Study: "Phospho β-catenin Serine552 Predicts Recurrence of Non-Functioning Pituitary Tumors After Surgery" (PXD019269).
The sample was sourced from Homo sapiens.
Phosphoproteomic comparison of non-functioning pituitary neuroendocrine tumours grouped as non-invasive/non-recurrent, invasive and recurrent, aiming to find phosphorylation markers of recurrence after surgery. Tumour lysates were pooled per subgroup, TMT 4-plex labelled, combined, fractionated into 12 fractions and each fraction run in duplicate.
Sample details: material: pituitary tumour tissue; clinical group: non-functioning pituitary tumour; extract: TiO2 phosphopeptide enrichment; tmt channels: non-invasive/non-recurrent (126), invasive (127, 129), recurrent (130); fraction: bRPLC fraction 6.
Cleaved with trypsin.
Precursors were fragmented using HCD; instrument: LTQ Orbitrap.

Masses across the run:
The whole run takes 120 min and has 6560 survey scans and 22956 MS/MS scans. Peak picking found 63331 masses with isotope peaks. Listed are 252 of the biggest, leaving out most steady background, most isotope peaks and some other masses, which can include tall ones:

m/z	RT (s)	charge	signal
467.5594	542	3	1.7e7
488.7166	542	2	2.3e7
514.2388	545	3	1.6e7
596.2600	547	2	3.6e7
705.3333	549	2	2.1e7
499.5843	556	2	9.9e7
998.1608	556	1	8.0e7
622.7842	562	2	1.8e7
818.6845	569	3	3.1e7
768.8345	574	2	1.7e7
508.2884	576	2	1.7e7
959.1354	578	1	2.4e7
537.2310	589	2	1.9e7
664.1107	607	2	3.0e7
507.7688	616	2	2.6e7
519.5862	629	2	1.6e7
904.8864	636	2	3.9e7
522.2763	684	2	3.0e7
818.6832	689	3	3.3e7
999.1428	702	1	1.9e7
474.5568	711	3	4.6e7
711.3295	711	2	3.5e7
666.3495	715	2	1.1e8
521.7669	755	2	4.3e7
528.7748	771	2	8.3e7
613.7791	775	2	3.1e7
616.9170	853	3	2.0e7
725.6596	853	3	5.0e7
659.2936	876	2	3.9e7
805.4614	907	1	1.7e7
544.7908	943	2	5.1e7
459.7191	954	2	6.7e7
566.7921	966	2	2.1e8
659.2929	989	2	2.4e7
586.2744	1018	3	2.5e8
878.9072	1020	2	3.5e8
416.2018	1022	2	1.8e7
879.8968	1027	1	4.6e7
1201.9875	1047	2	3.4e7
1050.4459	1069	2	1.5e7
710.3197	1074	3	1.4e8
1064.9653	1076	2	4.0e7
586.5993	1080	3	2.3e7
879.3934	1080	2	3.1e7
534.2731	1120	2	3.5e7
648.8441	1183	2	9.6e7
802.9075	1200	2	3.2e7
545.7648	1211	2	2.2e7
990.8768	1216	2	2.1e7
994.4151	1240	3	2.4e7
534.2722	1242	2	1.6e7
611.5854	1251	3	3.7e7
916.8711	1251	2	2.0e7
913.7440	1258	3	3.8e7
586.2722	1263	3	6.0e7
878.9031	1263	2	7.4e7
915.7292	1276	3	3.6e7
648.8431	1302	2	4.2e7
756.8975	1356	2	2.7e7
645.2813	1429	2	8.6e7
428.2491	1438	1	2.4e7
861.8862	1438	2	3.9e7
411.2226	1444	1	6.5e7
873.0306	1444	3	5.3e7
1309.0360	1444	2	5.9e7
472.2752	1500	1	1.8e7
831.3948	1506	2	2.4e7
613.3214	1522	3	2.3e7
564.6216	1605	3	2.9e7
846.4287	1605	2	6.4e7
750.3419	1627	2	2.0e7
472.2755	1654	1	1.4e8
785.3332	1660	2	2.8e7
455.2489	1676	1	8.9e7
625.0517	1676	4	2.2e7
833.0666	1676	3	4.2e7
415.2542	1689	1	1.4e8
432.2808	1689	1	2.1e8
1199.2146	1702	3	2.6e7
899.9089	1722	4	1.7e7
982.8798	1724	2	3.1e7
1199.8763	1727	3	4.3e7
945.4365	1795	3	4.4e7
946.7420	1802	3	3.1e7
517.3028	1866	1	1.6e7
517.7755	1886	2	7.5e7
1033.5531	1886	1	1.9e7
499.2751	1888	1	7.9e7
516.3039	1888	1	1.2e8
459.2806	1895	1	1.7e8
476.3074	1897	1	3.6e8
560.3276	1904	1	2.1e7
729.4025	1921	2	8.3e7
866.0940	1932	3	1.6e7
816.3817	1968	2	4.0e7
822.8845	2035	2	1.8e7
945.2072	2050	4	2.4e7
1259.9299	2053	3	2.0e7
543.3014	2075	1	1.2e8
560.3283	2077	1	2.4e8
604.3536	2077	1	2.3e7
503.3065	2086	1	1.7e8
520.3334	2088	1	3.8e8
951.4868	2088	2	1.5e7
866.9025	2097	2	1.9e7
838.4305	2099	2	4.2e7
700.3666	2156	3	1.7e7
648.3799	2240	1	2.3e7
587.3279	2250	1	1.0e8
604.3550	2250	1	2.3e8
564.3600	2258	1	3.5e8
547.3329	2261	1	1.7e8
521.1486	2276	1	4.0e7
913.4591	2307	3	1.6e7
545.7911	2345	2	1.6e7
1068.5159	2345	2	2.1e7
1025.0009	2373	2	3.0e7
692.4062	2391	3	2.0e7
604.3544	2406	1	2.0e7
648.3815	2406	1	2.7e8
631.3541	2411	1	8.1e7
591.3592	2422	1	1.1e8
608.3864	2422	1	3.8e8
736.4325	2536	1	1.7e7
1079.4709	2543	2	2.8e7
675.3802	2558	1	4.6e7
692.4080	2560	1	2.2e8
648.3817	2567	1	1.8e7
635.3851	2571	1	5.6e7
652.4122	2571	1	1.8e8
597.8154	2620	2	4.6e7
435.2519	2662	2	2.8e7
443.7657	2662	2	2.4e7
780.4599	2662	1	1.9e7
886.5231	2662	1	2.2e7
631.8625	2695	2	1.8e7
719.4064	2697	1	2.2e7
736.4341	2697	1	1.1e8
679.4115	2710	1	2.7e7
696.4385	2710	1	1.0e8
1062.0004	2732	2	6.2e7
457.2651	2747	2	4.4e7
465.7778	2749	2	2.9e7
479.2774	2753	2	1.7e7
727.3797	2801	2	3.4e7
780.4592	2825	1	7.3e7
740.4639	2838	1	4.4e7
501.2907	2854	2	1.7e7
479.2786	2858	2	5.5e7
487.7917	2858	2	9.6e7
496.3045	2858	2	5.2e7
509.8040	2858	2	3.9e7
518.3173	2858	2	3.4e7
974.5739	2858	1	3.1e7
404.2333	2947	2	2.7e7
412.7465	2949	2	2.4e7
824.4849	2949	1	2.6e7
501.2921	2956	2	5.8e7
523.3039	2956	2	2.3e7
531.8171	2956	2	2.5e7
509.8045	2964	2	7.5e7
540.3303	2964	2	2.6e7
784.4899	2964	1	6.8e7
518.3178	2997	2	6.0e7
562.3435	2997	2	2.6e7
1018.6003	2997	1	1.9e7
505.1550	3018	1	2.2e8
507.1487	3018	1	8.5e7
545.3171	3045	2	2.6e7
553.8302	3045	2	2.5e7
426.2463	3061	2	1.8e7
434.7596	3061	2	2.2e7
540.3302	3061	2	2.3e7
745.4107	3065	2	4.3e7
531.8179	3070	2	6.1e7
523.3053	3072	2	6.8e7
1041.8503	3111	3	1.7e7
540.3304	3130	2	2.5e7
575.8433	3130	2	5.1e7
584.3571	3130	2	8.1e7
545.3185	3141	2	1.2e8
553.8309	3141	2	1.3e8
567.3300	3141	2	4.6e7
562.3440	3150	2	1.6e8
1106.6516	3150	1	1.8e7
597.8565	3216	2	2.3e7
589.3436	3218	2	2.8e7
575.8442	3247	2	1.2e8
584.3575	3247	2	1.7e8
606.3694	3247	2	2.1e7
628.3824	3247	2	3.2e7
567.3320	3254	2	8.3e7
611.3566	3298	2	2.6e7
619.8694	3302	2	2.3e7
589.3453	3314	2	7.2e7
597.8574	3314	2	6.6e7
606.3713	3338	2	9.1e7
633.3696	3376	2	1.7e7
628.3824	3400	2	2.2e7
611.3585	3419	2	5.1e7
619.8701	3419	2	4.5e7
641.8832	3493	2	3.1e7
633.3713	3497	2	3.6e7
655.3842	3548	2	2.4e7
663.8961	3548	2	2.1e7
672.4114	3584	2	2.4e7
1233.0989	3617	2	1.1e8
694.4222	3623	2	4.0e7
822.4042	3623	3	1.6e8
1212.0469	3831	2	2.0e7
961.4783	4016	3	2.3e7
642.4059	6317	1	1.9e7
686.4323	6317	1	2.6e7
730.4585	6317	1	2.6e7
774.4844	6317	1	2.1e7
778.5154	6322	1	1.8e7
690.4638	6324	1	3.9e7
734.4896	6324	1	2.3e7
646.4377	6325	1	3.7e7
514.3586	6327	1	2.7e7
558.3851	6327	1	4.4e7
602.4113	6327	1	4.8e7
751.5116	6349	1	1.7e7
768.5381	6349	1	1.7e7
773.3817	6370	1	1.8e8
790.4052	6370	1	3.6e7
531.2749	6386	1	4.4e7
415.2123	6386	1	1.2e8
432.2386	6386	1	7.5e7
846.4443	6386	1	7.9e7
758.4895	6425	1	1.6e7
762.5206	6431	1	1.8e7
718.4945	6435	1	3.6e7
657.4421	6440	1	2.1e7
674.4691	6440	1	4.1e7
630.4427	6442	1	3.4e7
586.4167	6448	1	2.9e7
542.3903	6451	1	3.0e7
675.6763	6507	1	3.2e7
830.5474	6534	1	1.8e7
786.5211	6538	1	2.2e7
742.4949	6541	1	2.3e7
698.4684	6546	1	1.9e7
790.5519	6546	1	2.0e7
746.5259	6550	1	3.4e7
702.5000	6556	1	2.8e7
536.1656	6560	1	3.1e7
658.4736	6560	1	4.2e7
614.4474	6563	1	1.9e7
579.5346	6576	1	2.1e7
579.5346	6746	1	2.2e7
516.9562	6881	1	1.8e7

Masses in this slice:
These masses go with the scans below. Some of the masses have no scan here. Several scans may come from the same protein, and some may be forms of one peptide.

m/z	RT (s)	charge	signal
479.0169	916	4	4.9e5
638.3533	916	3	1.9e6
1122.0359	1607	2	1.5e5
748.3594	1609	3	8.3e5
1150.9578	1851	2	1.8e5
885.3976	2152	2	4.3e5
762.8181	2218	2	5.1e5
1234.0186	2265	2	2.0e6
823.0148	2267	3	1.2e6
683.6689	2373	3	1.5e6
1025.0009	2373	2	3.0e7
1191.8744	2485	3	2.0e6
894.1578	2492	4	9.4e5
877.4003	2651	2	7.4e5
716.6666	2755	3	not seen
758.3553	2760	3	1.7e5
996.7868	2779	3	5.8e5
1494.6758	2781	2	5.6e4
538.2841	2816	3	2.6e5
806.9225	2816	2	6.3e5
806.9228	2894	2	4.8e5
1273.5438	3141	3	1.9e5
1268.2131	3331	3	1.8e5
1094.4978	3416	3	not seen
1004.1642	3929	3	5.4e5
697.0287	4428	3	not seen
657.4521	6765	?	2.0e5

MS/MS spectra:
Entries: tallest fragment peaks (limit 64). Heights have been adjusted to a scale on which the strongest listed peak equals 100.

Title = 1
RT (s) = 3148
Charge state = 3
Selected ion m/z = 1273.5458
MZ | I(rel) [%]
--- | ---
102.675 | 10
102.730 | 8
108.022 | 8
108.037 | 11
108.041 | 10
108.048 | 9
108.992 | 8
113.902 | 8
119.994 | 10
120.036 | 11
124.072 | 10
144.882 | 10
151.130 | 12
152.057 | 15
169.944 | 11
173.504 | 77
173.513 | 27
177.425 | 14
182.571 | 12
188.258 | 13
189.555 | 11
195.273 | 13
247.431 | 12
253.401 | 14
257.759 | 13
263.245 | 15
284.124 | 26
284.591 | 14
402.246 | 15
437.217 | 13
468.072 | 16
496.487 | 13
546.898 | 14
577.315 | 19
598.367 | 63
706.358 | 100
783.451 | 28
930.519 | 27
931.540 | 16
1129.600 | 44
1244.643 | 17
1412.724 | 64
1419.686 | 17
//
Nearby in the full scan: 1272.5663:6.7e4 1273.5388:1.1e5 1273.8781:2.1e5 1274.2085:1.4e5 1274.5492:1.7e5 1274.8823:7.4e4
Ranked matches:
* (+229.16)-FAEEPM(+15.99)QS(+79.97)DSEDGEEEEAAPADAGAFNAPVINR: 0.50
* (+229.16)-FAEEPM(+15.99)QSDS(+79.97)EDGEEEEAAPADAGAFNAPVINR: 0.35
* (+229.16)-FAEEP(+15.99)MQS(+79.97)DSEDGEEEEAAPADAGAFNAPVINR: 0.05
Positional isomers that this scan does not fully resolve.
Source protein: cAMP-dependent protein kinase type II-beta regulatory subunit (PRKAR2B, P31323)
Explained peaks under the best match: 706.36 [b4], 1412.72 [y14], 598.37 [y5], 1129.60 [y11], 783.45 [y7], 930.52 [y8], 284.12 [internal PAD], 577.32 [b3], 1244.64 [y12], 402.25 [y3]

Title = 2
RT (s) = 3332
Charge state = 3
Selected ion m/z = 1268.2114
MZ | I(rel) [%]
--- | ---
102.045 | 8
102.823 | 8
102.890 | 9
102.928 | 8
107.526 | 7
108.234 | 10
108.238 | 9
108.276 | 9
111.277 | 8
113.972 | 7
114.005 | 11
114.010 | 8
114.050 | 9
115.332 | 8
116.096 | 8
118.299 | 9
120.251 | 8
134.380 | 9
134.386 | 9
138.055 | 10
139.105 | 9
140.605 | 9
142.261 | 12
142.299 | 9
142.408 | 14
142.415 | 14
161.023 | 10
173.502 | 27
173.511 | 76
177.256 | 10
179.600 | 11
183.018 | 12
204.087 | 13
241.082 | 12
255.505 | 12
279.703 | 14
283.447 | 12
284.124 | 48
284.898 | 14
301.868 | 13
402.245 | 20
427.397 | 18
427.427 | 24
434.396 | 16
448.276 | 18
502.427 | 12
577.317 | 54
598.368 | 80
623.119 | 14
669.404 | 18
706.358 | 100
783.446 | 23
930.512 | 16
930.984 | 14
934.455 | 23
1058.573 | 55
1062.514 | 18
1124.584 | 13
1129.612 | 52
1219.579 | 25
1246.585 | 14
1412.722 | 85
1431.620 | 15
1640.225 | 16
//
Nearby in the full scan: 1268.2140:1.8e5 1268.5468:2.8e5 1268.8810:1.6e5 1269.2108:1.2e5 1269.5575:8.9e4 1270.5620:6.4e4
Ranked matches:
* (+229.16)-FAEEPMQS(+79.97)DSEDGEEEEAAPADAGAFNAPVINR: 0.50
* (+229.16)-FAEEPMQSDS(+79.97)EDGEEEEAAPADAGAFNAPVINR: 0.40
Positional isomers that this scan does not fully resolve.
Source protein: cAMP-dependent protein kinase type II-beta regulatory subunit (PRKAR2B, P31323)
Explained peaks under the best match: 706.36 [b4], 1412.72 [y14], 598.37 [y5], 1058.57 [y10], 577.32 [b3], 1129.61 [y11], 284.12 [internal PAD], 783.45 [y7], 934.46 [b6], 402.25 [y3], 669.40 [y6], 448.28 [b2], 1062.51 [b7], 930.51 [y8]

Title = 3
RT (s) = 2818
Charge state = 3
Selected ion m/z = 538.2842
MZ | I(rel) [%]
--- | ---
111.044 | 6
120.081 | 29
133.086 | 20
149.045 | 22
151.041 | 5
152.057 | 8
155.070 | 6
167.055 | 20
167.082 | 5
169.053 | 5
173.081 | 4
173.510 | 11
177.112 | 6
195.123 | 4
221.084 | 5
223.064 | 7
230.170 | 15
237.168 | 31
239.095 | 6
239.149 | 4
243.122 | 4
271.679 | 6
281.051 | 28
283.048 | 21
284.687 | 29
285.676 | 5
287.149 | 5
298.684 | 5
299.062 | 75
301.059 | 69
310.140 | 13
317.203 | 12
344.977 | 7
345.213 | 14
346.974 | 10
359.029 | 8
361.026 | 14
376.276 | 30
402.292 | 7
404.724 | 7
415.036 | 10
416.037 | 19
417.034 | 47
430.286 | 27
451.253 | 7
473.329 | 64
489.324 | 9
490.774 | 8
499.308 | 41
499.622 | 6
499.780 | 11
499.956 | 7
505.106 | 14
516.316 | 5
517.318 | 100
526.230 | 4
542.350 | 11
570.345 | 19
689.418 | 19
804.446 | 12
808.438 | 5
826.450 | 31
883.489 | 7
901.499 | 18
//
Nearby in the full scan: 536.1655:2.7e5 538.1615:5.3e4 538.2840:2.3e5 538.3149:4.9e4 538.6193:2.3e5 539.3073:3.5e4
Ranked matches:
* (+229.16)-SISPPDFS(+79.97)PK(+229.16): 0.99
Source protein: Microtubule-associated protein 1B (MAP1B, P46821)
Explained peaks: 517.32 [b3], 473.33 [y2], 499.31 [b3-H2O], 826.45 [b6], 237.17 [y2^2], 376.28 [y1], 120.08 [immonium F], 430.29 [b2], 689.42 [y4-H3PO4], 901.50 [y6-H3PO4], 230.17 [cleaved tag], 345.21 [y4-H3PO4^2], 310.14 [internal PPD], 804.45 [y5-H3PO4], 317.20 [b1], 542.35 [y3-H3PO4], 499.78 [y7-H3PO4^2], 489.32 [a3], 451.25 [y6-H3PO4^2], 402.29 [a2], 271.68 [y3-H3PO4^2], 808.44 [b6-H2O]

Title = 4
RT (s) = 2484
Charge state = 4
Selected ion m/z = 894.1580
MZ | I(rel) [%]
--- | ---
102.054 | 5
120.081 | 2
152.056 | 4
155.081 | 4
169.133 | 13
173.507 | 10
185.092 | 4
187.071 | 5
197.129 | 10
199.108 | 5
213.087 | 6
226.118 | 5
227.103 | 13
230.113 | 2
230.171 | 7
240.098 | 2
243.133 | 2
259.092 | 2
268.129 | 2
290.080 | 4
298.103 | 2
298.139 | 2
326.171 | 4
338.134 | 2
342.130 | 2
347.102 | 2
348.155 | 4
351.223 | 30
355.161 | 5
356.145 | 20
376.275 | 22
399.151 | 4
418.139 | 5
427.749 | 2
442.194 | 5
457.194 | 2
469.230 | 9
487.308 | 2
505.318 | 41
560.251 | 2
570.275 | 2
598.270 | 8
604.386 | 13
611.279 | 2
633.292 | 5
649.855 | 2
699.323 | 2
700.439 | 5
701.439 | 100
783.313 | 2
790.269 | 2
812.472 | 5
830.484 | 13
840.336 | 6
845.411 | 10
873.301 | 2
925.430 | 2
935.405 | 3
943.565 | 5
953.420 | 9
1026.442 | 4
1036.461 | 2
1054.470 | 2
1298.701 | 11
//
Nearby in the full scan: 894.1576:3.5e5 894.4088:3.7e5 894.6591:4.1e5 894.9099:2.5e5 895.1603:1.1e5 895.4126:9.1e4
Ranked matches:
* GPAESPDEGITTTEGEGEC(+57.02)EQTPEELEPVEK(+229.16): 0.99
Source protein: Microtubule-associated protein 1B (MAP1B, P46821)
Explained peaks: 701.44 [y4], 505.32 [y2], 351.22 [y4^2], 376.28 [y1], 356.15 [internal PEE], 830.48 [y5], 227.10 [internal PE], 604.39 [y3], 169.13 [internal PV-CO], 1298.70 [y9], 197.13 [internal PV], 469.23 [internal PEEL], 953.42 [b10], 598.27 [internal PEELE], 230.17 [cleaved tag], 840.34 [b9], 213.09 [internal PD], 812.47 [y5-H2O], 199.11 [internal TP], 187.07 [internal EG], 418.14 [internal C(+57.02)EQ], 355.16 [b4], 102.05 [immonium E], 226.12 [b3], 943.57 [y6], 442.19 [b5], 290.08 [internal EC(+57.02)], 155.08 [b2], 399.15 [internal PDEG], 185.09 [internal SP], 326.17 [internal EPV], 935.41 [b10-H2O], 649.86 [y9^2], 1036.46 [b11-H2O], 243.13 [internal EL], 230.11 [internal QT], 298.14 [internal PAE], 259.09 [internal EE], 487.31 [y2-H2O], 1054.47 [b11], 783.31 [b8], 342.13 [internal PDE], 457.19 [internal TPEE], 338.13 [internal PEE-H2O], 925.43 [a10], 347.10 [internal GEC(+57.02)]

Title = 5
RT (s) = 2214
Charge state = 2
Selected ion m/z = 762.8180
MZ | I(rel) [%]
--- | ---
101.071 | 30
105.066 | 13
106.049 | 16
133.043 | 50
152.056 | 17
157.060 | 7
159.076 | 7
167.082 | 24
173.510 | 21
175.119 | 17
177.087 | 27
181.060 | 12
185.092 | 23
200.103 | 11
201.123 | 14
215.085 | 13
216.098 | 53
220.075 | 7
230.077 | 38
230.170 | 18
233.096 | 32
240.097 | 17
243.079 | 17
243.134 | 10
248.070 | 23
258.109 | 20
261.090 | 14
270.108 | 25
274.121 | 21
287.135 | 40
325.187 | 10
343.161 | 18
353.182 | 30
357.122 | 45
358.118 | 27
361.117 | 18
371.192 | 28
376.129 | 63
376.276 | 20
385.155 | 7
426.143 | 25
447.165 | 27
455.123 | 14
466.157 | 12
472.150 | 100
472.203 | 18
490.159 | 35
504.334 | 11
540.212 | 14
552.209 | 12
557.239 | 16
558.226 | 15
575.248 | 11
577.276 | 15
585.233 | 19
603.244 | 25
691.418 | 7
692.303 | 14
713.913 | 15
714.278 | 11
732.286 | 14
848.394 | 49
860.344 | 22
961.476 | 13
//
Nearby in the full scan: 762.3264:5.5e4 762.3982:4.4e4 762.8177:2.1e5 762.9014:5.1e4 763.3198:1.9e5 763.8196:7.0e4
Ranked matches:
* EMNDIEQIC(+57.02)SQAS: 0.99
Source protein: Xaa-Pro aminopeptidase 3 (XPNPEP3, Q9NQH7)
Explained peaks: 472.15 [b4-H2O], 376.13 [internal C(+57.02)SQ], 133.04 [immonium C(cam)], 357.12 [b3-H2O], 287.14 [y3-H2O], 490.16 [b4], 233.10 [a2], 353.18 [internal IEQ-H2O], 101.07 [immonium Q], 371.19 [internal IEQ], 177.09 [y2], 358.12 [internal C(+57.02)SQ-H2O], 447.17 [internal C(+57.02)SQA], 603.24 [b5], 860.34 [b7], 585.23 [b5-H2O], 472.20 [internal NDIE], 343.16 [internal NDI], 361.12 [internal MND], 243.08 [b2-H2O], 106.05 [y1], 732.29 [b6], 261.09 [b2], 552.21 [y5], 714.28 [b6-H2O], 575.25 [a5], 159.08 [y2-H2O]

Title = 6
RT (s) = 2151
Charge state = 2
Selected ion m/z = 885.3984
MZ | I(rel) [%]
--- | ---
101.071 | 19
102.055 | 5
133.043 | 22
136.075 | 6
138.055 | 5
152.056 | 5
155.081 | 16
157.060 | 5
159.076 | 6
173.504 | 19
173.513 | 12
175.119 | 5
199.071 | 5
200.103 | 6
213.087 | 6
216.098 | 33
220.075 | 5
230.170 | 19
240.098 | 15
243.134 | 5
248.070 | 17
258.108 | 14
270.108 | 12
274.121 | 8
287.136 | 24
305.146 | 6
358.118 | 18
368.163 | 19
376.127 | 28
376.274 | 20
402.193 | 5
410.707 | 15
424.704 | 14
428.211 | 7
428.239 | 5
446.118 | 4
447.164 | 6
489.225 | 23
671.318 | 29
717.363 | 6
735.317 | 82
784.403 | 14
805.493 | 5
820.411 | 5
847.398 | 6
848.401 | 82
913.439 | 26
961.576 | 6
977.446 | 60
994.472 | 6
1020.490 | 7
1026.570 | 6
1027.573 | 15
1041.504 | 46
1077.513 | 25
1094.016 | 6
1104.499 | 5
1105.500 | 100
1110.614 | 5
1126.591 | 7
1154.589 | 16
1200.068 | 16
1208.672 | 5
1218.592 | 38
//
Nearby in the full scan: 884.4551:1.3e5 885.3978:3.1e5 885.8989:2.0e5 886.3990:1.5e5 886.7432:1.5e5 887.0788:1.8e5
Compared with scan 5, this peptide measures about 245.16 Da heavier. Moved by the same mass: scan 5's b4 to 735.32, b5 to 848.40, b6 to 977.45, b7 to 1105.50.
Ranked matches:
* (+229.16)-EM(+15.99)NDIEQIC(+57.02)SQAS: 0.99
Source protein: Xaa-Pro aminopeptidase 3 (XPNPEP3, Q9NQH7)
Explained peaks: 1105.50 [b7], 735.32 [b4], 848.40 [b5], 977.45 [b6], 1041.50 [b7-CH4SO], 1218.59 [b8], 671.32 [b4-CH4SO], 376.13 [internal C(+57.02)SQ], 1077.51 [a7], 287.14 [y3-H2O], 133.04 [immonium C(cam)], 101.07 [immonium Q], 230.17 [cleaved tag], 358.12 [internal C(+57.02)SQ-H2O], 1154.59 [b8-CH4SO], 784.40 [b5-CH4SO], 159.08 [y2-H2O], 447.16 [internal C(+57.02)SQA], 305.15 [y3], 820.41 [a5], 102.06 [immonium E]

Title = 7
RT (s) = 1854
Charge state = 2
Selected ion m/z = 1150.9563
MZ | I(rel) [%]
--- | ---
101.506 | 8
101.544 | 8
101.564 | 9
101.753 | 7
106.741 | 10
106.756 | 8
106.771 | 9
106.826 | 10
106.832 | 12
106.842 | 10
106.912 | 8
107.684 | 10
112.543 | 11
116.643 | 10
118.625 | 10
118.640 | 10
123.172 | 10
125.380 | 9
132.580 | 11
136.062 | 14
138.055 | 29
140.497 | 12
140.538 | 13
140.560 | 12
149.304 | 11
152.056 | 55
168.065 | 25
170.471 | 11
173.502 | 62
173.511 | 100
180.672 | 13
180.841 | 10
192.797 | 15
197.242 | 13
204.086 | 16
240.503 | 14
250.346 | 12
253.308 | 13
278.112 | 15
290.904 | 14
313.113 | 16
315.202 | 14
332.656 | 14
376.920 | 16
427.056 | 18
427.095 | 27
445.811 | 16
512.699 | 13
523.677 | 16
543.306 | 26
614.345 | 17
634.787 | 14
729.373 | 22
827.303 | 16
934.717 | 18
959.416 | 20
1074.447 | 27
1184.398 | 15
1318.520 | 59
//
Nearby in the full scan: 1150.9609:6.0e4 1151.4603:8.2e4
Ranked matches:
* (+229.16)-NQAADDDDEDLNDTNYDE: 0.75
* anything else: 0.25
Source protein: Pre-mRNA-processing factor 6 (PRPF6, O94906), if the peptide is right
Explained peaks: 1318.52 [b10], 1074.45 [b8], 543.31 [b3], 729.37 [b5], 959.42 [b7], 614.35 [b4]

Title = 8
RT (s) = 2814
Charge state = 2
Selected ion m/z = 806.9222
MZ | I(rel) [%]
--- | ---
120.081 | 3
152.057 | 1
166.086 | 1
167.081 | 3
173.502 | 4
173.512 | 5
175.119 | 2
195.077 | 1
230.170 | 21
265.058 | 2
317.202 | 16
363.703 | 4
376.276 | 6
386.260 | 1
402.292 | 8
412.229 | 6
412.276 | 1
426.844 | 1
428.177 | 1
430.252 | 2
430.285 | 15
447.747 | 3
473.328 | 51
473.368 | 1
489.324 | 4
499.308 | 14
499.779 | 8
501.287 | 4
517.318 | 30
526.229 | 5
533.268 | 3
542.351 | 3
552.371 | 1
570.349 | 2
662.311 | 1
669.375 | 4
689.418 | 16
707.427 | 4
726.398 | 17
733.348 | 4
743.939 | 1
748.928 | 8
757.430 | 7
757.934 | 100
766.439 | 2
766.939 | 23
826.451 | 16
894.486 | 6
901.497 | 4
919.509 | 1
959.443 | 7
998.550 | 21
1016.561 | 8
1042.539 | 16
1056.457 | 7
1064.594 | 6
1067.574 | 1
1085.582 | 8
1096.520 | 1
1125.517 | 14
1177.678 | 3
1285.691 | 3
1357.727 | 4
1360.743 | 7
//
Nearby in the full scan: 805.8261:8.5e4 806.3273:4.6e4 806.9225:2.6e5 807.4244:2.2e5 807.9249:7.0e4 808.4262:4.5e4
The same neutral mass as scan 3, at another charge and at about the same time. Recurring here: that scan's b1, b2, b3, b6, y1 and y2.
Ranked matches:
* (+229.16)-SISPPDFS(+79.97)PK(+229.16): 0.99
Source protein: Microtubule-associated protein 1B (MAP1B, P46821)
Explained peaks: 757.93 [precursor-H3PO4^2], 473.33 [y2], 517.32 [b3], 230.17 [cleaved tag], 998.55 [y7-H3PO4], 689.42 [y4-H3PO4], 1042.54 [b8-H3PO4], 317.20 [b1], 826.45 [b6], 430.29 [b2], 499.31 [b3-H2O], 1085.58 [y8-H3PO4], 402.29 [a2], 499.78 [y7-H3PO4^2], 376.28 [y1], 901.50 [y6-H3PO4], 489.32 [a3], 542.35 [y3-H3PO4], 120.08 [immonium F], 265.06 [internal S(+79.97)P], 1096.52 [y7], 412.28 [b2-H2O]

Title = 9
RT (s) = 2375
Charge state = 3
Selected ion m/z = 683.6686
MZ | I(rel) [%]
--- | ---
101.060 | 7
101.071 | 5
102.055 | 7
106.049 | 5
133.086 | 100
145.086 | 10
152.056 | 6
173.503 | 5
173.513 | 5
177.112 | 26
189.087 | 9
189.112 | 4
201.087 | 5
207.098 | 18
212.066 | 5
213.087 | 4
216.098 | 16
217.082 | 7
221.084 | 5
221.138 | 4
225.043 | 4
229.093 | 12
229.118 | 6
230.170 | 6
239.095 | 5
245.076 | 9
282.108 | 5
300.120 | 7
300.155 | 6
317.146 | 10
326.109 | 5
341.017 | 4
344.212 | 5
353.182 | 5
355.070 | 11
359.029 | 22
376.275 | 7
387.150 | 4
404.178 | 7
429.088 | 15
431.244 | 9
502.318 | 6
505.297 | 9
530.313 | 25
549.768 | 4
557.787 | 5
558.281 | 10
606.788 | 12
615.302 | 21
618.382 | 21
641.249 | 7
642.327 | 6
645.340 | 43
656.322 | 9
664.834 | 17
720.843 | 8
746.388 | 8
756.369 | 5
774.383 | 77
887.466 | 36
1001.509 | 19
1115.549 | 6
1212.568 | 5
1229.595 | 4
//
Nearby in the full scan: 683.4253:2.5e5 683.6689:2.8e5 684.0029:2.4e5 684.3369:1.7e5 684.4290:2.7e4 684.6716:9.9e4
Ranked matches:
* (+229.16)-NSVDELNNNVEAVSQTS: 0.99
Source protein: Fibrinogen beta chain (FGB, P02675)
Explained peaks: 774.38 [b5], 645.34 [b4], 887.47 [b6], 530.31 [b3], 1001.51 [b7], 207.10 [y2], 317.15 [y3-H2O], 189.09 [y2-H2O], 431.24 [b2], 746.39 [a5], 102.06 [immonium E], 404.18 [y4-H2O], 502.32 [a3], 230.17 [cleaved tag], 300.16 [internal VEA], 1115.55 [b8], 1212.57 [b9-NH3], 756.37 [b5-H2O], 101.07 [immonium Q], 344.21 [b1], 106.05 [y1], 1229.60 [b9]

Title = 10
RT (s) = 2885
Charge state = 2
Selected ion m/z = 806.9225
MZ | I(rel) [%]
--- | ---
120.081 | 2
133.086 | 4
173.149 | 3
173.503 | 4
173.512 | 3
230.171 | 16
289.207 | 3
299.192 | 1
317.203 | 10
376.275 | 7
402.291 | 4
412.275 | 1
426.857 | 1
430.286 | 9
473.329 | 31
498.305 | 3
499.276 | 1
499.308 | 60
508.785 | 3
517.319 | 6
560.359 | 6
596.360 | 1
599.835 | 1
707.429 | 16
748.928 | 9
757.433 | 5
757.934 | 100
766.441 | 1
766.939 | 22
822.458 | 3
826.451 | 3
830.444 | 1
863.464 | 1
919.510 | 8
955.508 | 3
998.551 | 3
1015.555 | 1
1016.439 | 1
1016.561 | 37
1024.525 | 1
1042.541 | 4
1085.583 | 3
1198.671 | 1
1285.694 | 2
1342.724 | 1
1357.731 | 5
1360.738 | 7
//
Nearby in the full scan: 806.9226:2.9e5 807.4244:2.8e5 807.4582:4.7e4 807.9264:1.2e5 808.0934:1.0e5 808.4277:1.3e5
Same neutral mass as scan 3, in a different charge state. A modification may sit on another residue here, which would move the fragments between the two sites. Shared peaks include that scan's b1, b2, y1 and y2.
Ranked matches:
* (+229.16)-SIS(+79.97)PPDFSPK(+229.16): 0.99
Source protein: Microtubule-associated protein 1B (MAP1B, P46821)
Explained peaks: 757.93 [precursor-H3PO4^2], 499.31 [b3-H3PO4], 1016.56 [y7], 473.33 [y2], 707.43 [y4], 230.17 [cleaved tag], 317.20 [b1], 430.29 [b2], 919.51 [y6], 376.28 [y1], 560.36 [y3], 1042.54 [b8-H3PO4], 402.29 [a2], 289.21 [a1], 1085.58 [y8-H3PO4], 998.55 [y7-H2O], 955.51 [b7-H3PO4], 508.79 [y7^2], 822.46 [y5], 120.08 [immonium F], 596.36 [b4-H3PO4], 412.28 [b2-H2O], 1198.67 [y9-H3PO4], 599.84 [y9-H3PO4^2]

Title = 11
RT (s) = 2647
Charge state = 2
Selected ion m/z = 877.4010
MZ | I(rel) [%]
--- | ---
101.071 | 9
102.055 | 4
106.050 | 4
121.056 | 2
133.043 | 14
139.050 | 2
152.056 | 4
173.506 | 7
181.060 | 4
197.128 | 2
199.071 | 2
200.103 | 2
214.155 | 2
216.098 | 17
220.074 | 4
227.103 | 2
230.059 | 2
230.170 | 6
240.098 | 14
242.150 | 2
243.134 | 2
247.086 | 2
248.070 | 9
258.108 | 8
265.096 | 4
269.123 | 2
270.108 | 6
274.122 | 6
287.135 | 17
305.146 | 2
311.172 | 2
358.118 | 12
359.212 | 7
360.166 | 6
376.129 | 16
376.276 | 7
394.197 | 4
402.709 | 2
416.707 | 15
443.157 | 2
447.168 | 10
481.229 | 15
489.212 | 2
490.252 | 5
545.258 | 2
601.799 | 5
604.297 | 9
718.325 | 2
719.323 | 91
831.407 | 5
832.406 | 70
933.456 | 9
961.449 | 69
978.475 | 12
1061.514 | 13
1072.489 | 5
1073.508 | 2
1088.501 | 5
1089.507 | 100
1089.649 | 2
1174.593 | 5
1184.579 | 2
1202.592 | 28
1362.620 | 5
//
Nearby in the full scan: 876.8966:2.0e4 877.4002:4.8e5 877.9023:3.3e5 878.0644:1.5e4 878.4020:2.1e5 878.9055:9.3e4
Relative to scan 5, this peptide measures about 229.17 Da heavier. The peaks in common include that scan's y1. Moved by the same mass: that scan's b2 to 490.25, b4 to 719.32, b5 to 832.41, b6 to 961.45, b7 to 1089.51.
Ranked matches:
* (+229.16)-EMNDIEQIC(+57.02)SQAS: 0.99
Source protein: Xaa-Pro aminopeptidase 3 (XPNPEP3, Q9NQH7)
Explained peaks: 1089.51 [b7], 719.32 [b4], 832.41 [b5], 961.45 [b6], 1202.59 [b8], 287.14 [y3-H2O], 216.10 [internal SQ], 376.13 [internal C(+57.02)SQ], 240.10 [internal EQ-H2O], 133.04 [immonium C(cam)], 1061.51 [a7], 358.12 [internal C(+57.02)SQ-H2O], 447.17 [internal C(+57.02)SQA], 248.07 [internal C(+57.02)S], 101.07 [immonium Q], 604.30 [b3], 933.46 [a6], 258.11 [internal EQ], 359.21 [b1], 230.17 [cleaved tag], 274.12 [internal IC(+57.02)], 1174.59 [a8], 490.25 [b2], 1362.62 [b9], 1072.49 [b7-NH3], 106.05 [y1], 102.06 [immonium E], 220.07 [internal C(+57.02)S-CO], 305.15 [y3], 214.16 [internal QI-CO], 230.06 [internal C(+57.02)S-H2O], 242.15 [internal QI], 200.10 [internal QA], 489.21 [internal QIC(+57.02)S], 1184.58 [b8-H2O], 243.13 [internal IE]

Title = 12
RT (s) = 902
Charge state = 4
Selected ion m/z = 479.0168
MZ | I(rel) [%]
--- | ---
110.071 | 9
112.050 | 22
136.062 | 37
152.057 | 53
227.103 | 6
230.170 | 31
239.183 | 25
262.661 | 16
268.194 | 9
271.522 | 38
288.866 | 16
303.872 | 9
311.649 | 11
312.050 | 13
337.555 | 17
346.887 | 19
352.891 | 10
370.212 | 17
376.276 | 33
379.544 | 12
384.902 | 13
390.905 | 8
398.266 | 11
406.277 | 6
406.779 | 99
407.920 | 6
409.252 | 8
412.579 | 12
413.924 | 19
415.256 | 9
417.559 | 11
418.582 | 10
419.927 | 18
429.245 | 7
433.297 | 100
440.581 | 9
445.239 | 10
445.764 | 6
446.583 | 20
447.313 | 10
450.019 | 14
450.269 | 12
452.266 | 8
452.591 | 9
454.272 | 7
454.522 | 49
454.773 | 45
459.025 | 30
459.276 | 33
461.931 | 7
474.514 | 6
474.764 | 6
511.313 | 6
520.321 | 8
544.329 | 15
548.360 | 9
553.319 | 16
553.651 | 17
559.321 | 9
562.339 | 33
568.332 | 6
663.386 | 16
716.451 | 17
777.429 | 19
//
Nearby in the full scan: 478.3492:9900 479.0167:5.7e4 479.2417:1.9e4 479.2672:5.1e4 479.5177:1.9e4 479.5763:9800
Ranked matches:
* (+229.16)-RK(+229.16)S(+79.97)PENTEGK(+229.16): 0.99
Source protein: High mobility group nucleosome-binding domain-containing protein 3 (HMGN3, Q15651)
Explained peaks: 433.30 [y2], 406.78 [b3-H3PO4^2], 454.52 [precursor-H3PO4^4], 454.77 [precursor-H3PO4^4 13C], 562.34 [y3], 376.28 [y1], 230.17 [cleaved tag], 777.43 [y5], 663.39 [y4], 544.33 [y3-H2O], 379.54 [b5^3], 417.56 [b6^3], 474.76 [precursor-NH3^4], 474.51 [precursor-H2O^4]

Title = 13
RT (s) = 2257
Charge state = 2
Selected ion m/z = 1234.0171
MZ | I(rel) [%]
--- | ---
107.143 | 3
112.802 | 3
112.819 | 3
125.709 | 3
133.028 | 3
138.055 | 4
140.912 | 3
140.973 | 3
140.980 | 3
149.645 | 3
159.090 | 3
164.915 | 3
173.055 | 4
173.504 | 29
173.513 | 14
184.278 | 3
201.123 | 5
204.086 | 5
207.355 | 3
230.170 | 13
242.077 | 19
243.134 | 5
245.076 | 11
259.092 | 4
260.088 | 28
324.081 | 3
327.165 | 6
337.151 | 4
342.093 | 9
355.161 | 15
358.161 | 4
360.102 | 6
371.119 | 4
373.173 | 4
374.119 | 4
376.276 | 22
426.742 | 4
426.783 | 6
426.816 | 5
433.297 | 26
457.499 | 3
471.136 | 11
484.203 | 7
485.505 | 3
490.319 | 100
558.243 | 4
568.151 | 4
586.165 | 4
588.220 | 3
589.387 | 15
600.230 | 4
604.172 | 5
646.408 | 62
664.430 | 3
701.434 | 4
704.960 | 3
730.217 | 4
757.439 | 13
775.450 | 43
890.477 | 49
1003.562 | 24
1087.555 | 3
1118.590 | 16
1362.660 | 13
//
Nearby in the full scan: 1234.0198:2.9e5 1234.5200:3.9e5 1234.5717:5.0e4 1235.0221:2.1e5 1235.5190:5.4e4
Ranked matches:
* DGSLEDDEDEEDDLDEGVGGK(+229.16): 0.99
Source protein: General transcription factor 3C polypeptide 1 (GTF3C1, Q12789)
Explained peaks: 490.32 [y3], 646.41 [y5], 890.48 [y7], 775.45 [y6], 260.09 [b3], 433.30 [y2], 1003.56 [y8], 376.28 [y1], 242.08 [b3-H2O], 1118.59 [y9], 589.39 [y4], 355.16 [b4-H2O], 230.17 [cleaved tag], 757.44 [y6-H2O], 1362.66 [y11], 245.08 [internal ED], 342.09 [internal EDD-H2O], 484.20 [b5-H2O], 360.10 [internal EDD], 243.13 [internal LE], 201.12 [internal SL], 259.09 [internal EE], 373.17 [b4], 358.16 [internal LED], 374.12 [internal EDE], 173.06 [b2]

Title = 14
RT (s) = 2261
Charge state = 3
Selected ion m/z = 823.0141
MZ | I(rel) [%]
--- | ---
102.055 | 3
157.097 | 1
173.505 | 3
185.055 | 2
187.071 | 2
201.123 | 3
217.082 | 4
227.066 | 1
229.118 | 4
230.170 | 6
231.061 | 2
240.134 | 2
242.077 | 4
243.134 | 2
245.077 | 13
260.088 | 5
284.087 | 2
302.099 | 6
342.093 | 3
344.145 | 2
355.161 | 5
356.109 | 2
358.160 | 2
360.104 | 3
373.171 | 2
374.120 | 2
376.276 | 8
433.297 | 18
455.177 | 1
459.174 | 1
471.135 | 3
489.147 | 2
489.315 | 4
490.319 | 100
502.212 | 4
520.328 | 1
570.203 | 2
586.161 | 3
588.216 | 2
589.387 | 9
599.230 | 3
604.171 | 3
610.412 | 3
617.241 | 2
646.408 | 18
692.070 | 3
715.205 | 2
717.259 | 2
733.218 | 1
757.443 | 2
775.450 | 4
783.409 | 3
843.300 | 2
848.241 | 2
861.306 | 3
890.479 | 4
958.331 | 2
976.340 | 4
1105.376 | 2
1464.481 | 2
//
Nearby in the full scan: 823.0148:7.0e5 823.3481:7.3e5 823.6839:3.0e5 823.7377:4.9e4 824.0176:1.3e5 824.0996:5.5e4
The same neutral mass as scan 13, at another charge and at about the same time. The peaks in common include that scan's b4, y1, y2, y3, y4, y5, y6 and y7.
Ranked matches:
* DGSLEDDEDEEDDLDEGVGGK(+229.16): 0.99
Source protein: General transcription factor 3C polypeptide 1 (GTF3C1, Q12789)
Explained peaks: 490.32 [y3], 433.30 [y2], 646.41 [y5], 245.08 [internal ED], 589.39 [y4], 376.28 [y1], 230.17 [cleaved tag], 302.10 [internal DEG], 260.09 [b3], 355.16 [b4-H2O], 242.08 [b3-H2O], 890.48 [y7], 976.34 [b9], 229.12 [internal DL], 502.21 [b5], 775.45 [y6], 217.08 [internal ED-CO], 360.10 [internal EDD], 102.06 [immonium E], 599.23 [b6-H2O], 201.12 [internal SL], 342.09 [internal EDD-H2O], 861.31 [b8], 231.06 [internal DD], 1105.38 [b10], 617.24 [b6], 843.30 [b8-H2O], 187.07 [internal EG], 757.44 [y6-H2O], 374.12 [internal EDE], 489.15 [internal EDDE], 958.33 [b9-H2O], 243.13 [internal LE], 358.16 [internal LED], 344.15 [internal DDL], 1464.48 [b13], 373.17 [b4], 356.11 [internal EDE-H2O], 284.09 [internal DEG-H2O], 459.17 [internal DDLD], 227.07 [internal ED-H2O], 157.10 [internal GV]

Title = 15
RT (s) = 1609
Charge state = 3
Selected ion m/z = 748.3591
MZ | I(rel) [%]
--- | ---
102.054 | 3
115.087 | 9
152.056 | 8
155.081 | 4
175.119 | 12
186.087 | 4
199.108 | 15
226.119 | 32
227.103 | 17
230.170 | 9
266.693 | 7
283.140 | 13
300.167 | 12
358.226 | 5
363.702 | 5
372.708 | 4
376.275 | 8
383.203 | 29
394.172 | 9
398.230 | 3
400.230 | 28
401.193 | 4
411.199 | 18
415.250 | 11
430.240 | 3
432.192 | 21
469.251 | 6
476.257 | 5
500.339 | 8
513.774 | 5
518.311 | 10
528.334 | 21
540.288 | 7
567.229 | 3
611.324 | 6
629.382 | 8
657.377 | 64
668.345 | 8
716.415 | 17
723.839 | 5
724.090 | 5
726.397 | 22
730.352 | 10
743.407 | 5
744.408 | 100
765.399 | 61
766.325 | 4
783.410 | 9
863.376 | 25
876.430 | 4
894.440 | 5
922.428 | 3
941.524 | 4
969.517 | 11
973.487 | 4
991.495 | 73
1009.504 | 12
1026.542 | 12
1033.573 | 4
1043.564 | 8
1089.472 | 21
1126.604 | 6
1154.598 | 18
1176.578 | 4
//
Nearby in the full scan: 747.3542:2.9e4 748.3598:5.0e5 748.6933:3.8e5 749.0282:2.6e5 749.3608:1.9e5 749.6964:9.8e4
Ranked matches:
* (+229.16)-GAGLESPQGQPEPGAAS(+79.97)PQR: 0.99
Source protein: Coiled-coil domain-containing protein 86 (CCDC86, Q9H6F5)
Explained peaks: 744.41 [b6], 991.50 [y10-H3PO4], 657.38 [b5], 765.40 [y8-H3PO4], 226.12 [internal PQ], 383.20 [y3-NH3], 400.23 [y3], 863.38 [y8], 726.40 [b6-H2O], 1089.47 [y10], 432.19 [y8^2], 528.33 [b4], 1154.60 [b10], 411.20 [internal PQGQ], 227.10 [internal PE], 716.42 [a6], 199.11 [internal PE-CO], 283.14 [internal PQG], 1026.54 [b9], 175.12 [y1], 415.25 [b3], 969.52 [b8], 230.17 [cleaved tag], 500.34 [a4], 629.38 [a5], 668.35 [y7-H3PO4], 540.29 [y5-H3PO4], 611.32 [y6-H3PO4], 1126.60 [a10], 469.25 [y4-H3PO4], 894.44 [y9-H3PO4], 358.23 [b2], 1176.58 [y12-H3PO4], 186.09 [internal QG], 155.08 [internal PG], 766.33 [y7], 941.52 [a8], 102.05 [immonium E], 567.23 [y4]

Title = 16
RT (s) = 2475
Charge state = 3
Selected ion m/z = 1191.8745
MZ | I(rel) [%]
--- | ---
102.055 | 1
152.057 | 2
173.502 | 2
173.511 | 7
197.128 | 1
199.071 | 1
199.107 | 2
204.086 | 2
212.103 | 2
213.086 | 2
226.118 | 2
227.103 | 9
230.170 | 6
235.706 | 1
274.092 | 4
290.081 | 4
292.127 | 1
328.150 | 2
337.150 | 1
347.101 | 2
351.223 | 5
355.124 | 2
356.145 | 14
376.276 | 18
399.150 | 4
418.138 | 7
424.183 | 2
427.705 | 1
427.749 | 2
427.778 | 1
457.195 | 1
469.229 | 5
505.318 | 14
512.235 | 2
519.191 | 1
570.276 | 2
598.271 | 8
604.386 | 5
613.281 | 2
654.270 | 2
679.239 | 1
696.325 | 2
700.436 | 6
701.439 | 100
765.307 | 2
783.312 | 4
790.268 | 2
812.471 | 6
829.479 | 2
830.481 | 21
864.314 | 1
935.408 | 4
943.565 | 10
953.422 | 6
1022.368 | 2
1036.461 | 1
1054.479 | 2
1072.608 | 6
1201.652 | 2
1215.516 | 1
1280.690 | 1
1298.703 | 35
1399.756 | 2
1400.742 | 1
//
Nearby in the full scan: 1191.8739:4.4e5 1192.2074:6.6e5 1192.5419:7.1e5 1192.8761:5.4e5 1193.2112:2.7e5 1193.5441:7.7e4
Same neutral mass as scan 4, in a different charge state and at about the same time. Recurring here: scan 4's y1, y2, y3, y4, y4^2, y5, y6 and y9.
Ranked matches:
* GPAESPDEGITTTEGEGEC(+57.02)EQTPEELEPVEK(+229.16): 0.99
Source protein: Microtubule-associated protein 1B (MAP1B, P46821)
Explained peaks: 701.44 [y4], 1298.70 [y9], 830.48 [y5], 376.28 [y1], 356.15 [internal PEE], 505.32 [y2], 943.57 [y6], 227.10 [internal PE], 598.27 [internal PEELE], 418.14 [internal C(+57.02)EQ], 230.17 [cleaved tag], 812.47 [y5-H2O], 953.42 [b10], 1072.61 [y7], 469.23 [internal PEEL], 604.39 [y3], 351.22 [y4^2], 290.08 [internal EC(+57.02)], 399.15 [internal PDEG], 935.41 [b10-H2O], 783.31 [b8], 213.09 [internal PD], 512.24 [internal PDEGI], 654.27 [b7], 1201.65 [y8], 1399.76 [y10], 765.31 [b8-H2O], 328.15 [internal TPE], 226.12 [b3], 199.11 [internal TP], 613.28 [internal PDEGIT], 347.10 [internal GEC(+57.02)], 424.18 [b5-H2O], 1280.69 [y9-H2O], 457.20 [internal TPEE], 337.15 [b4-H2O], 197.13 [internal PV], 1036.46 [b11-H2O], 102.06 [immonium E]

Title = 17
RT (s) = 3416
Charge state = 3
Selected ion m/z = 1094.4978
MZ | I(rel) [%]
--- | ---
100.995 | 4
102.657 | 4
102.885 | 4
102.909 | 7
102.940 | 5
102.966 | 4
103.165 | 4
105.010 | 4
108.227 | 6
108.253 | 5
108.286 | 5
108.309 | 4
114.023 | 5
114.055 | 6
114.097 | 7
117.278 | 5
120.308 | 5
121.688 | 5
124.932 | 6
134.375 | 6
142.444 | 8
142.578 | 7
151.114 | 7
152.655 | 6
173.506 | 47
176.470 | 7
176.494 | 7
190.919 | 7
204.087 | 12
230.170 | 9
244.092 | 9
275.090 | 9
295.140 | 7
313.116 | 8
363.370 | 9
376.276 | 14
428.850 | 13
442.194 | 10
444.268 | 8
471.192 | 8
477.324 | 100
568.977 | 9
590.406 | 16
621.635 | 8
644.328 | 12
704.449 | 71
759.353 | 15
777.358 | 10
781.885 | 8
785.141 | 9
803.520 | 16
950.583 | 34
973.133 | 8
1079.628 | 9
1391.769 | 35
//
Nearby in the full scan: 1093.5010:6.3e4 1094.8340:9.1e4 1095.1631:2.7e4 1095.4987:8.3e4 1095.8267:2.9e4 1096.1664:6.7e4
Ranked matches:
* (+229.16)-DVMSDETNNEETES(+79.97)PSQEFVNITK(+229.16): 0.35
* (+229.16)-DVMSDET(+79.97)NNEETESPSQEFVNITK(+229.16): 0.25
* (+229.16)-DVMS(+79.97)DETNNEETESPSQEFVNITK(+229.16): 0.20
* (+229.16)-DVMSDETNNEET(+79.97)ESPSQEFVNITK(+229.16): 0.05
Positional isomers that this scan does not fully resolve.
Source protein: Microtubule-associated protein 1B (MAP1B, P46821)
Explained peaks under the best match: 477.32 [y2], 704.45 [y4], 1391.77 [y10], 950.58 [y6], 803.52 [y5], 590.41 [y3], 759.35 [b5-H2O], 376.28 [y1], 644.33 [b4-H2O], 442.19 [internal PSQE], 777.36 [b5], 1079.63 [y7], 244.09 [internal NE], 230.17 [cleaved tag], 444.27 [b2]

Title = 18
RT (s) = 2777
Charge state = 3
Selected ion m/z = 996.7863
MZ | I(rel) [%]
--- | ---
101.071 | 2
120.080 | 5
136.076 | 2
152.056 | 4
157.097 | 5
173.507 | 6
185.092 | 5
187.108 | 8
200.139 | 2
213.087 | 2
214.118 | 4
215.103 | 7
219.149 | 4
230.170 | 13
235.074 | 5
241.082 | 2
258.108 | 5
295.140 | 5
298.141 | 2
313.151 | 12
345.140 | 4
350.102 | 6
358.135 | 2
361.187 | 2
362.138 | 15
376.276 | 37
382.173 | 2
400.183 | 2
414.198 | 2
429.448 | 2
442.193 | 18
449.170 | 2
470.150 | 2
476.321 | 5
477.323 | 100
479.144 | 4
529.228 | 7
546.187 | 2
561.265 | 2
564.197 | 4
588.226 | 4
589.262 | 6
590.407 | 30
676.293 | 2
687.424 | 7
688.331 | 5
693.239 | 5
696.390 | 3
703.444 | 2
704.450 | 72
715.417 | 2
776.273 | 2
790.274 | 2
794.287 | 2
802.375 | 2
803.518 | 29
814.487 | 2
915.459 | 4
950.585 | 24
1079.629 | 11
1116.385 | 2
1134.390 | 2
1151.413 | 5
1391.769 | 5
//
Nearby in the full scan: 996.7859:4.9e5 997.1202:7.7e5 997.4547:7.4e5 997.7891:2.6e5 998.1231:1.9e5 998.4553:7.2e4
Ranked matches:
* DVM(+15.99)SDETNNEETESPSQEFVNITK(+229.16): 0.99
Source protein: Microtubule-associated protein 1B (MAP1B, P46821)
Explained peaks: 477.32 [y2], 704.45 [y4], 376.28 [y1], 590.41 [y3], 803.52 [y5], 950.59 [y6], 442.19 [internal PSQE], 362.14 [b3], 230.17 [cleaved tag], 313.15 [internal PSQ], 1079.63 [y7], 187.11 [a2], 687.42 [y4-NH3], 215.10 [b2], 589.26 [internal PSQEF], 350.10 [internal M(+15.99)SD], 688.33 [internal PSQEFV], 185.09 [internal SP], 693.24 [b6], 120.08 [immonium F], 235.07 [internal M(+15.99)S], 1391.77 [y10], 258.11 [internal QE], 295.14 [internal PSQ-H2O], 157.10 [internal SP-CO], 1151.41 [b10], 345.14 [internal ETN], 564.20 [b5], 479.14 [internal M(+15.99)SDE], 214.12 [internal VN], 696.39 [y10^2], 776.27 [b7-H2O], 361.19 [internal FVN], 1134.39 [b10-NH3], 449.17 [b4], 358.14 [internal NNE], 101.07 [immonium Q], 546.19 [b5-H2O], 794.29 [b7], 400.18 [internal SPSQ], 298.14 [b3-CH4SO]

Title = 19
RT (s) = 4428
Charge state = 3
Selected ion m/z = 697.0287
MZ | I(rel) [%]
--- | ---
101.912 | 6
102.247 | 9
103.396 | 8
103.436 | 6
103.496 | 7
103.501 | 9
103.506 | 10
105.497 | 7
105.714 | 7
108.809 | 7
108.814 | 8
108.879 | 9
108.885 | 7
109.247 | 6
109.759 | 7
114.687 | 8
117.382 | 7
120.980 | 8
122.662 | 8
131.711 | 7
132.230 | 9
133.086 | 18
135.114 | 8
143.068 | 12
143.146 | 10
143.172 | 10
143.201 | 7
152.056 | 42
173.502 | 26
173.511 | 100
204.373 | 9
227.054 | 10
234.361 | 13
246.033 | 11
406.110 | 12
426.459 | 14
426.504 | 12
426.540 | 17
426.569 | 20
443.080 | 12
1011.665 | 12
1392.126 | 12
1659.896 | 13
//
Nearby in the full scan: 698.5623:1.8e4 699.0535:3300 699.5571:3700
Ranked matches: unassigned

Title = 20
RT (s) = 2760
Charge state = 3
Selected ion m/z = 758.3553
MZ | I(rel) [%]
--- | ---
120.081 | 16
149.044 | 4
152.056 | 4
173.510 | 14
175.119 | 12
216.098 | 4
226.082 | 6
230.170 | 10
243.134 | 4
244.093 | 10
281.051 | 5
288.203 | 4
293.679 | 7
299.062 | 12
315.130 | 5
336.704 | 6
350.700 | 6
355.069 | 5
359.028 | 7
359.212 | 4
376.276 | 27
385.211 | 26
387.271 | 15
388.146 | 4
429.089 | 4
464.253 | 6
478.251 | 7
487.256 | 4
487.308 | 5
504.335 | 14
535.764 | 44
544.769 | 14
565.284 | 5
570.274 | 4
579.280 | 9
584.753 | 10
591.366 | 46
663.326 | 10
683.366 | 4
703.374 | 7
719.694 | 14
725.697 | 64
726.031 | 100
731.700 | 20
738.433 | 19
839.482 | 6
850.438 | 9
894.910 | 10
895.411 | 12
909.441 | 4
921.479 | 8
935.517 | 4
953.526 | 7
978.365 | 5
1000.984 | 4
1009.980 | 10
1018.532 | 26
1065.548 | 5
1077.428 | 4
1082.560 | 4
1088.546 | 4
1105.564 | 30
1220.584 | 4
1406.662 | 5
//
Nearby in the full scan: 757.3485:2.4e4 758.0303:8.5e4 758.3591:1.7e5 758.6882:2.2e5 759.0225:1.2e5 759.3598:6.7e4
Ranked matches:
* (+229.16)-EARNS(+79.97)WDSPAFSNDVIR: 0.99
Source protein: IQ motif and SEC7 domain-containing protein 1 (IQSEC1, Q6DN90)
Explained peaks: 726.03 [precursor-H3PO4^3 13C], 725.70 [precursor-H3PO4^3], 535.76 [b7-H3PO4^2], 1105.56 [y10], 385.21 [b5-H3PO4^2], 1018.53 [y9], 120.08 [immonium F], 387.27 [y3], 544.77 [y10-NH3^2], 175.12 [y1], 895.41 [b14-H3PO4^2 13C], 230.17 [cleaved tag], 894.91 [b14-H3PO4^2], 584.75 [b7^2], 663.33 [b10-H3PO4^2], 850.44 [y7], 579.28 [b8-H3PO4^2], 921.48 [y8], 703.37 [y6], 478.25 [b6-H3PO4^2], 293.68 [b3^2], 350.70 [b4^2], 1406.66 [y12], 288.20 [y2], 1000.98 [b16-H3PO4^2], 359.21 [b1], 1088.55 [y10-NH3], 683.37 [b4-NH3], 1220.58 [y11]

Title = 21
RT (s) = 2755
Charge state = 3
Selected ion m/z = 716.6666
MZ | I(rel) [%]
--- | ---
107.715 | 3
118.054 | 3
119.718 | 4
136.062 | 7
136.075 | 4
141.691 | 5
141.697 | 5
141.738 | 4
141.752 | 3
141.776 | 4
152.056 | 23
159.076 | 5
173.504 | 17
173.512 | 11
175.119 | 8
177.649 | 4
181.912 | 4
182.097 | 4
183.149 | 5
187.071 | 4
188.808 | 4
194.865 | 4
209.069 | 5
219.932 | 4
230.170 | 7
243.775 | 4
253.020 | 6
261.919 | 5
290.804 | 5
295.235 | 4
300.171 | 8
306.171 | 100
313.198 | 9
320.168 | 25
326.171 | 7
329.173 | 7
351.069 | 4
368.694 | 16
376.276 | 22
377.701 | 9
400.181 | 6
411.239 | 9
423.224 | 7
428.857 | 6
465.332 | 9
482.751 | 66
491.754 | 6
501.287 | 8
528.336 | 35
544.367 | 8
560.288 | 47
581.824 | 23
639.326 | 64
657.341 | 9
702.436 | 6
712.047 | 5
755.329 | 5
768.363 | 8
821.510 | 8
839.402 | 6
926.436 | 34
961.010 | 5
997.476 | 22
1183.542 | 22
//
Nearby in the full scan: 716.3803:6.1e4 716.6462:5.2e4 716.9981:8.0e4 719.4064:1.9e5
Ranked matches:
* (+229.16)-SSSS(+79.97)PPIDAASAEPYGFR: 0.50
* (+229.16)-SSS(+79.97)SPPIDAASAEPYGFR: 0.25
* (+229.16)-SS(+79.97)SSPPIDAASAEPYGFR: 0.15
* (+229.16)-S(+79.97)SSSPPIDAASAEPYGFR: 0.05
Positional isomers that this scan does not fully resolve.
Source protein: Microtubule-associated protein 1B (MAP1B, P46821)
Explained peaks under the best match: 639.33 [y5], 560.29 [b4-H3PO4], 926.44 [y8], 320.17 [y5^2], 1183.54 [y11], 997.48 [y9], 657.34 [b5-H3PO4], 175.12 [y1], 768.36 [y6], 230.17 [cleaved tag], 423.22 [internal PPID], 326.17 [internal PID], 839.40 [y7], 755.33 [b5], 136.08 [immonium Y]

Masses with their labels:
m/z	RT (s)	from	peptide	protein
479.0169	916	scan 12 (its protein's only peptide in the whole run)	(+229.16)-RK(+229.16)S(+79.97)PENTEGK(+229.16)	HMGN3 (rests on one peptide)
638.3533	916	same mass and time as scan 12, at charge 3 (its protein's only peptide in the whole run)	(+229.16)-RK(+229.16)S(+79.97)PENTEGK(+229.16)	HMGN3 (rests on one peptide)
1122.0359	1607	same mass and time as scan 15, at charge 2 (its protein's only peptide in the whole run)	(+229.16)-GAGLESPQGQPEPGAAS(+79.97)PQR	CCDC86 (rests on one peptide)
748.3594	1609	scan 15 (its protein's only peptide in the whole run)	(+229.16)-GAGLESPQGQPEPGAAS(+79.97)PQR	CCDC86 (rests on one peptide)
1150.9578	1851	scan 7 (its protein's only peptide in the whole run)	(+229.16)-NQAADDDDEDLNDTNYDE (uncertain)	PRPF6, if the peptide is right (rests on one peptide)
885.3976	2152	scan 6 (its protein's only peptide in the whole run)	(+229.16)-EM(+15.99)NDIEQIC(+57.02)SQAS	XPNPEP3 (rests on one peptide)
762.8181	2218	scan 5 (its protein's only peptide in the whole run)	EMNDIEQIC(+57.02)SQAS	XPNPEP3 (rests on one peptide)
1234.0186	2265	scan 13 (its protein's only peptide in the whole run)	DGSLEDDEDEEDDLDEGVGGK(+229.16)	GTF3C1 (rests on one peptide)
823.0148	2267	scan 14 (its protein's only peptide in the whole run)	DGSLEDDEDEEDDLDEGVGGK(+229.16)	GTF3C1 (rests on one peptide)
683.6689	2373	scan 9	(+229.16)-NSVDELNNNVEAVSQTS	FGB
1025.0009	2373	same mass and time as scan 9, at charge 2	(+229.16)-NSVDELNNNVEAVSQTS	FGB
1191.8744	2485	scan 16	GPAESPDEGITTTEGEGEC(+57.02)EQTPEELEPVEK(+229.16)	MAP1B
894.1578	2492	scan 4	GPAESPDEGITTTEGEGEC(+57.02)EQTPEELEPVEK(+229.16)	MAP1B
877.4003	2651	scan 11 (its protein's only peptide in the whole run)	(+229.16)-EMNDIEQIC(+57.02)SQAS	XPNPEP3 (rests on one peptide)
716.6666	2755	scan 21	(+229.16)-SSSS(+79.97)PPIDAASAEPYGFR (site uncertain)	MAP1B
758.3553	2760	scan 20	(+229.16)-EARNS(+79.97)WDSPAFSNDVIR	IQSEC1
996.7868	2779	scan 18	DVM(+15.99)SDETNNEETESPSQEFVNITK(+229.16)	MAP1B
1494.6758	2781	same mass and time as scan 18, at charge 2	DVM(+15.99)SDETNNEETESPSQEFVNITK(+229.16)	MAP1B
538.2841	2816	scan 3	(+229.16)-SISPPDFS(+79.97)PK(+229.16)	MAP1B
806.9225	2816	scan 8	(+229.16)-SISPPDFS(+79.97)PK(+229.16)	MAP1B
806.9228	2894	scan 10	(+229.16)-SIS(+79.97)PPDFSPK(+229.16)	MAP1B
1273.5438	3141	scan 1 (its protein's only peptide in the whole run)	(+229.16)-FAEEPM(+15.99)QS(+79.97)DSEDGEEEEAAPADAGAFNAPVINR (site uncertain)	PRKAR2B (rests on one peptide)
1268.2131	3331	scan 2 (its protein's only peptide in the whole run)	(+229.16)-FAEEPMQS(+79.97)DSEDGEEEEAAPADAGAFNAPVINR (site uncertain)	PRKAR2B (rests on one peptide)
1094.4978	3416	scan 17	(+229.16)-DVMSDETNNEETES(+79.97)PSQEFVNITK(+229.16) (site uncertain)	MAP1B
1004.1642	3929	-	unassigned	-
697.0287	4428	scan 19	unassigned	-
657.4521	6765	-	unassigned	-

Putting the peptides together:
- Scans 3, 4, 8, 10, 16, 17, 18 and 21: 4 peptides of Microtubule-associated protein 1B (MAP1B, P46821). These scans cover residues 887-917, 1141-1164, 1618-1627 and 1816-1833 of its 2468 residues.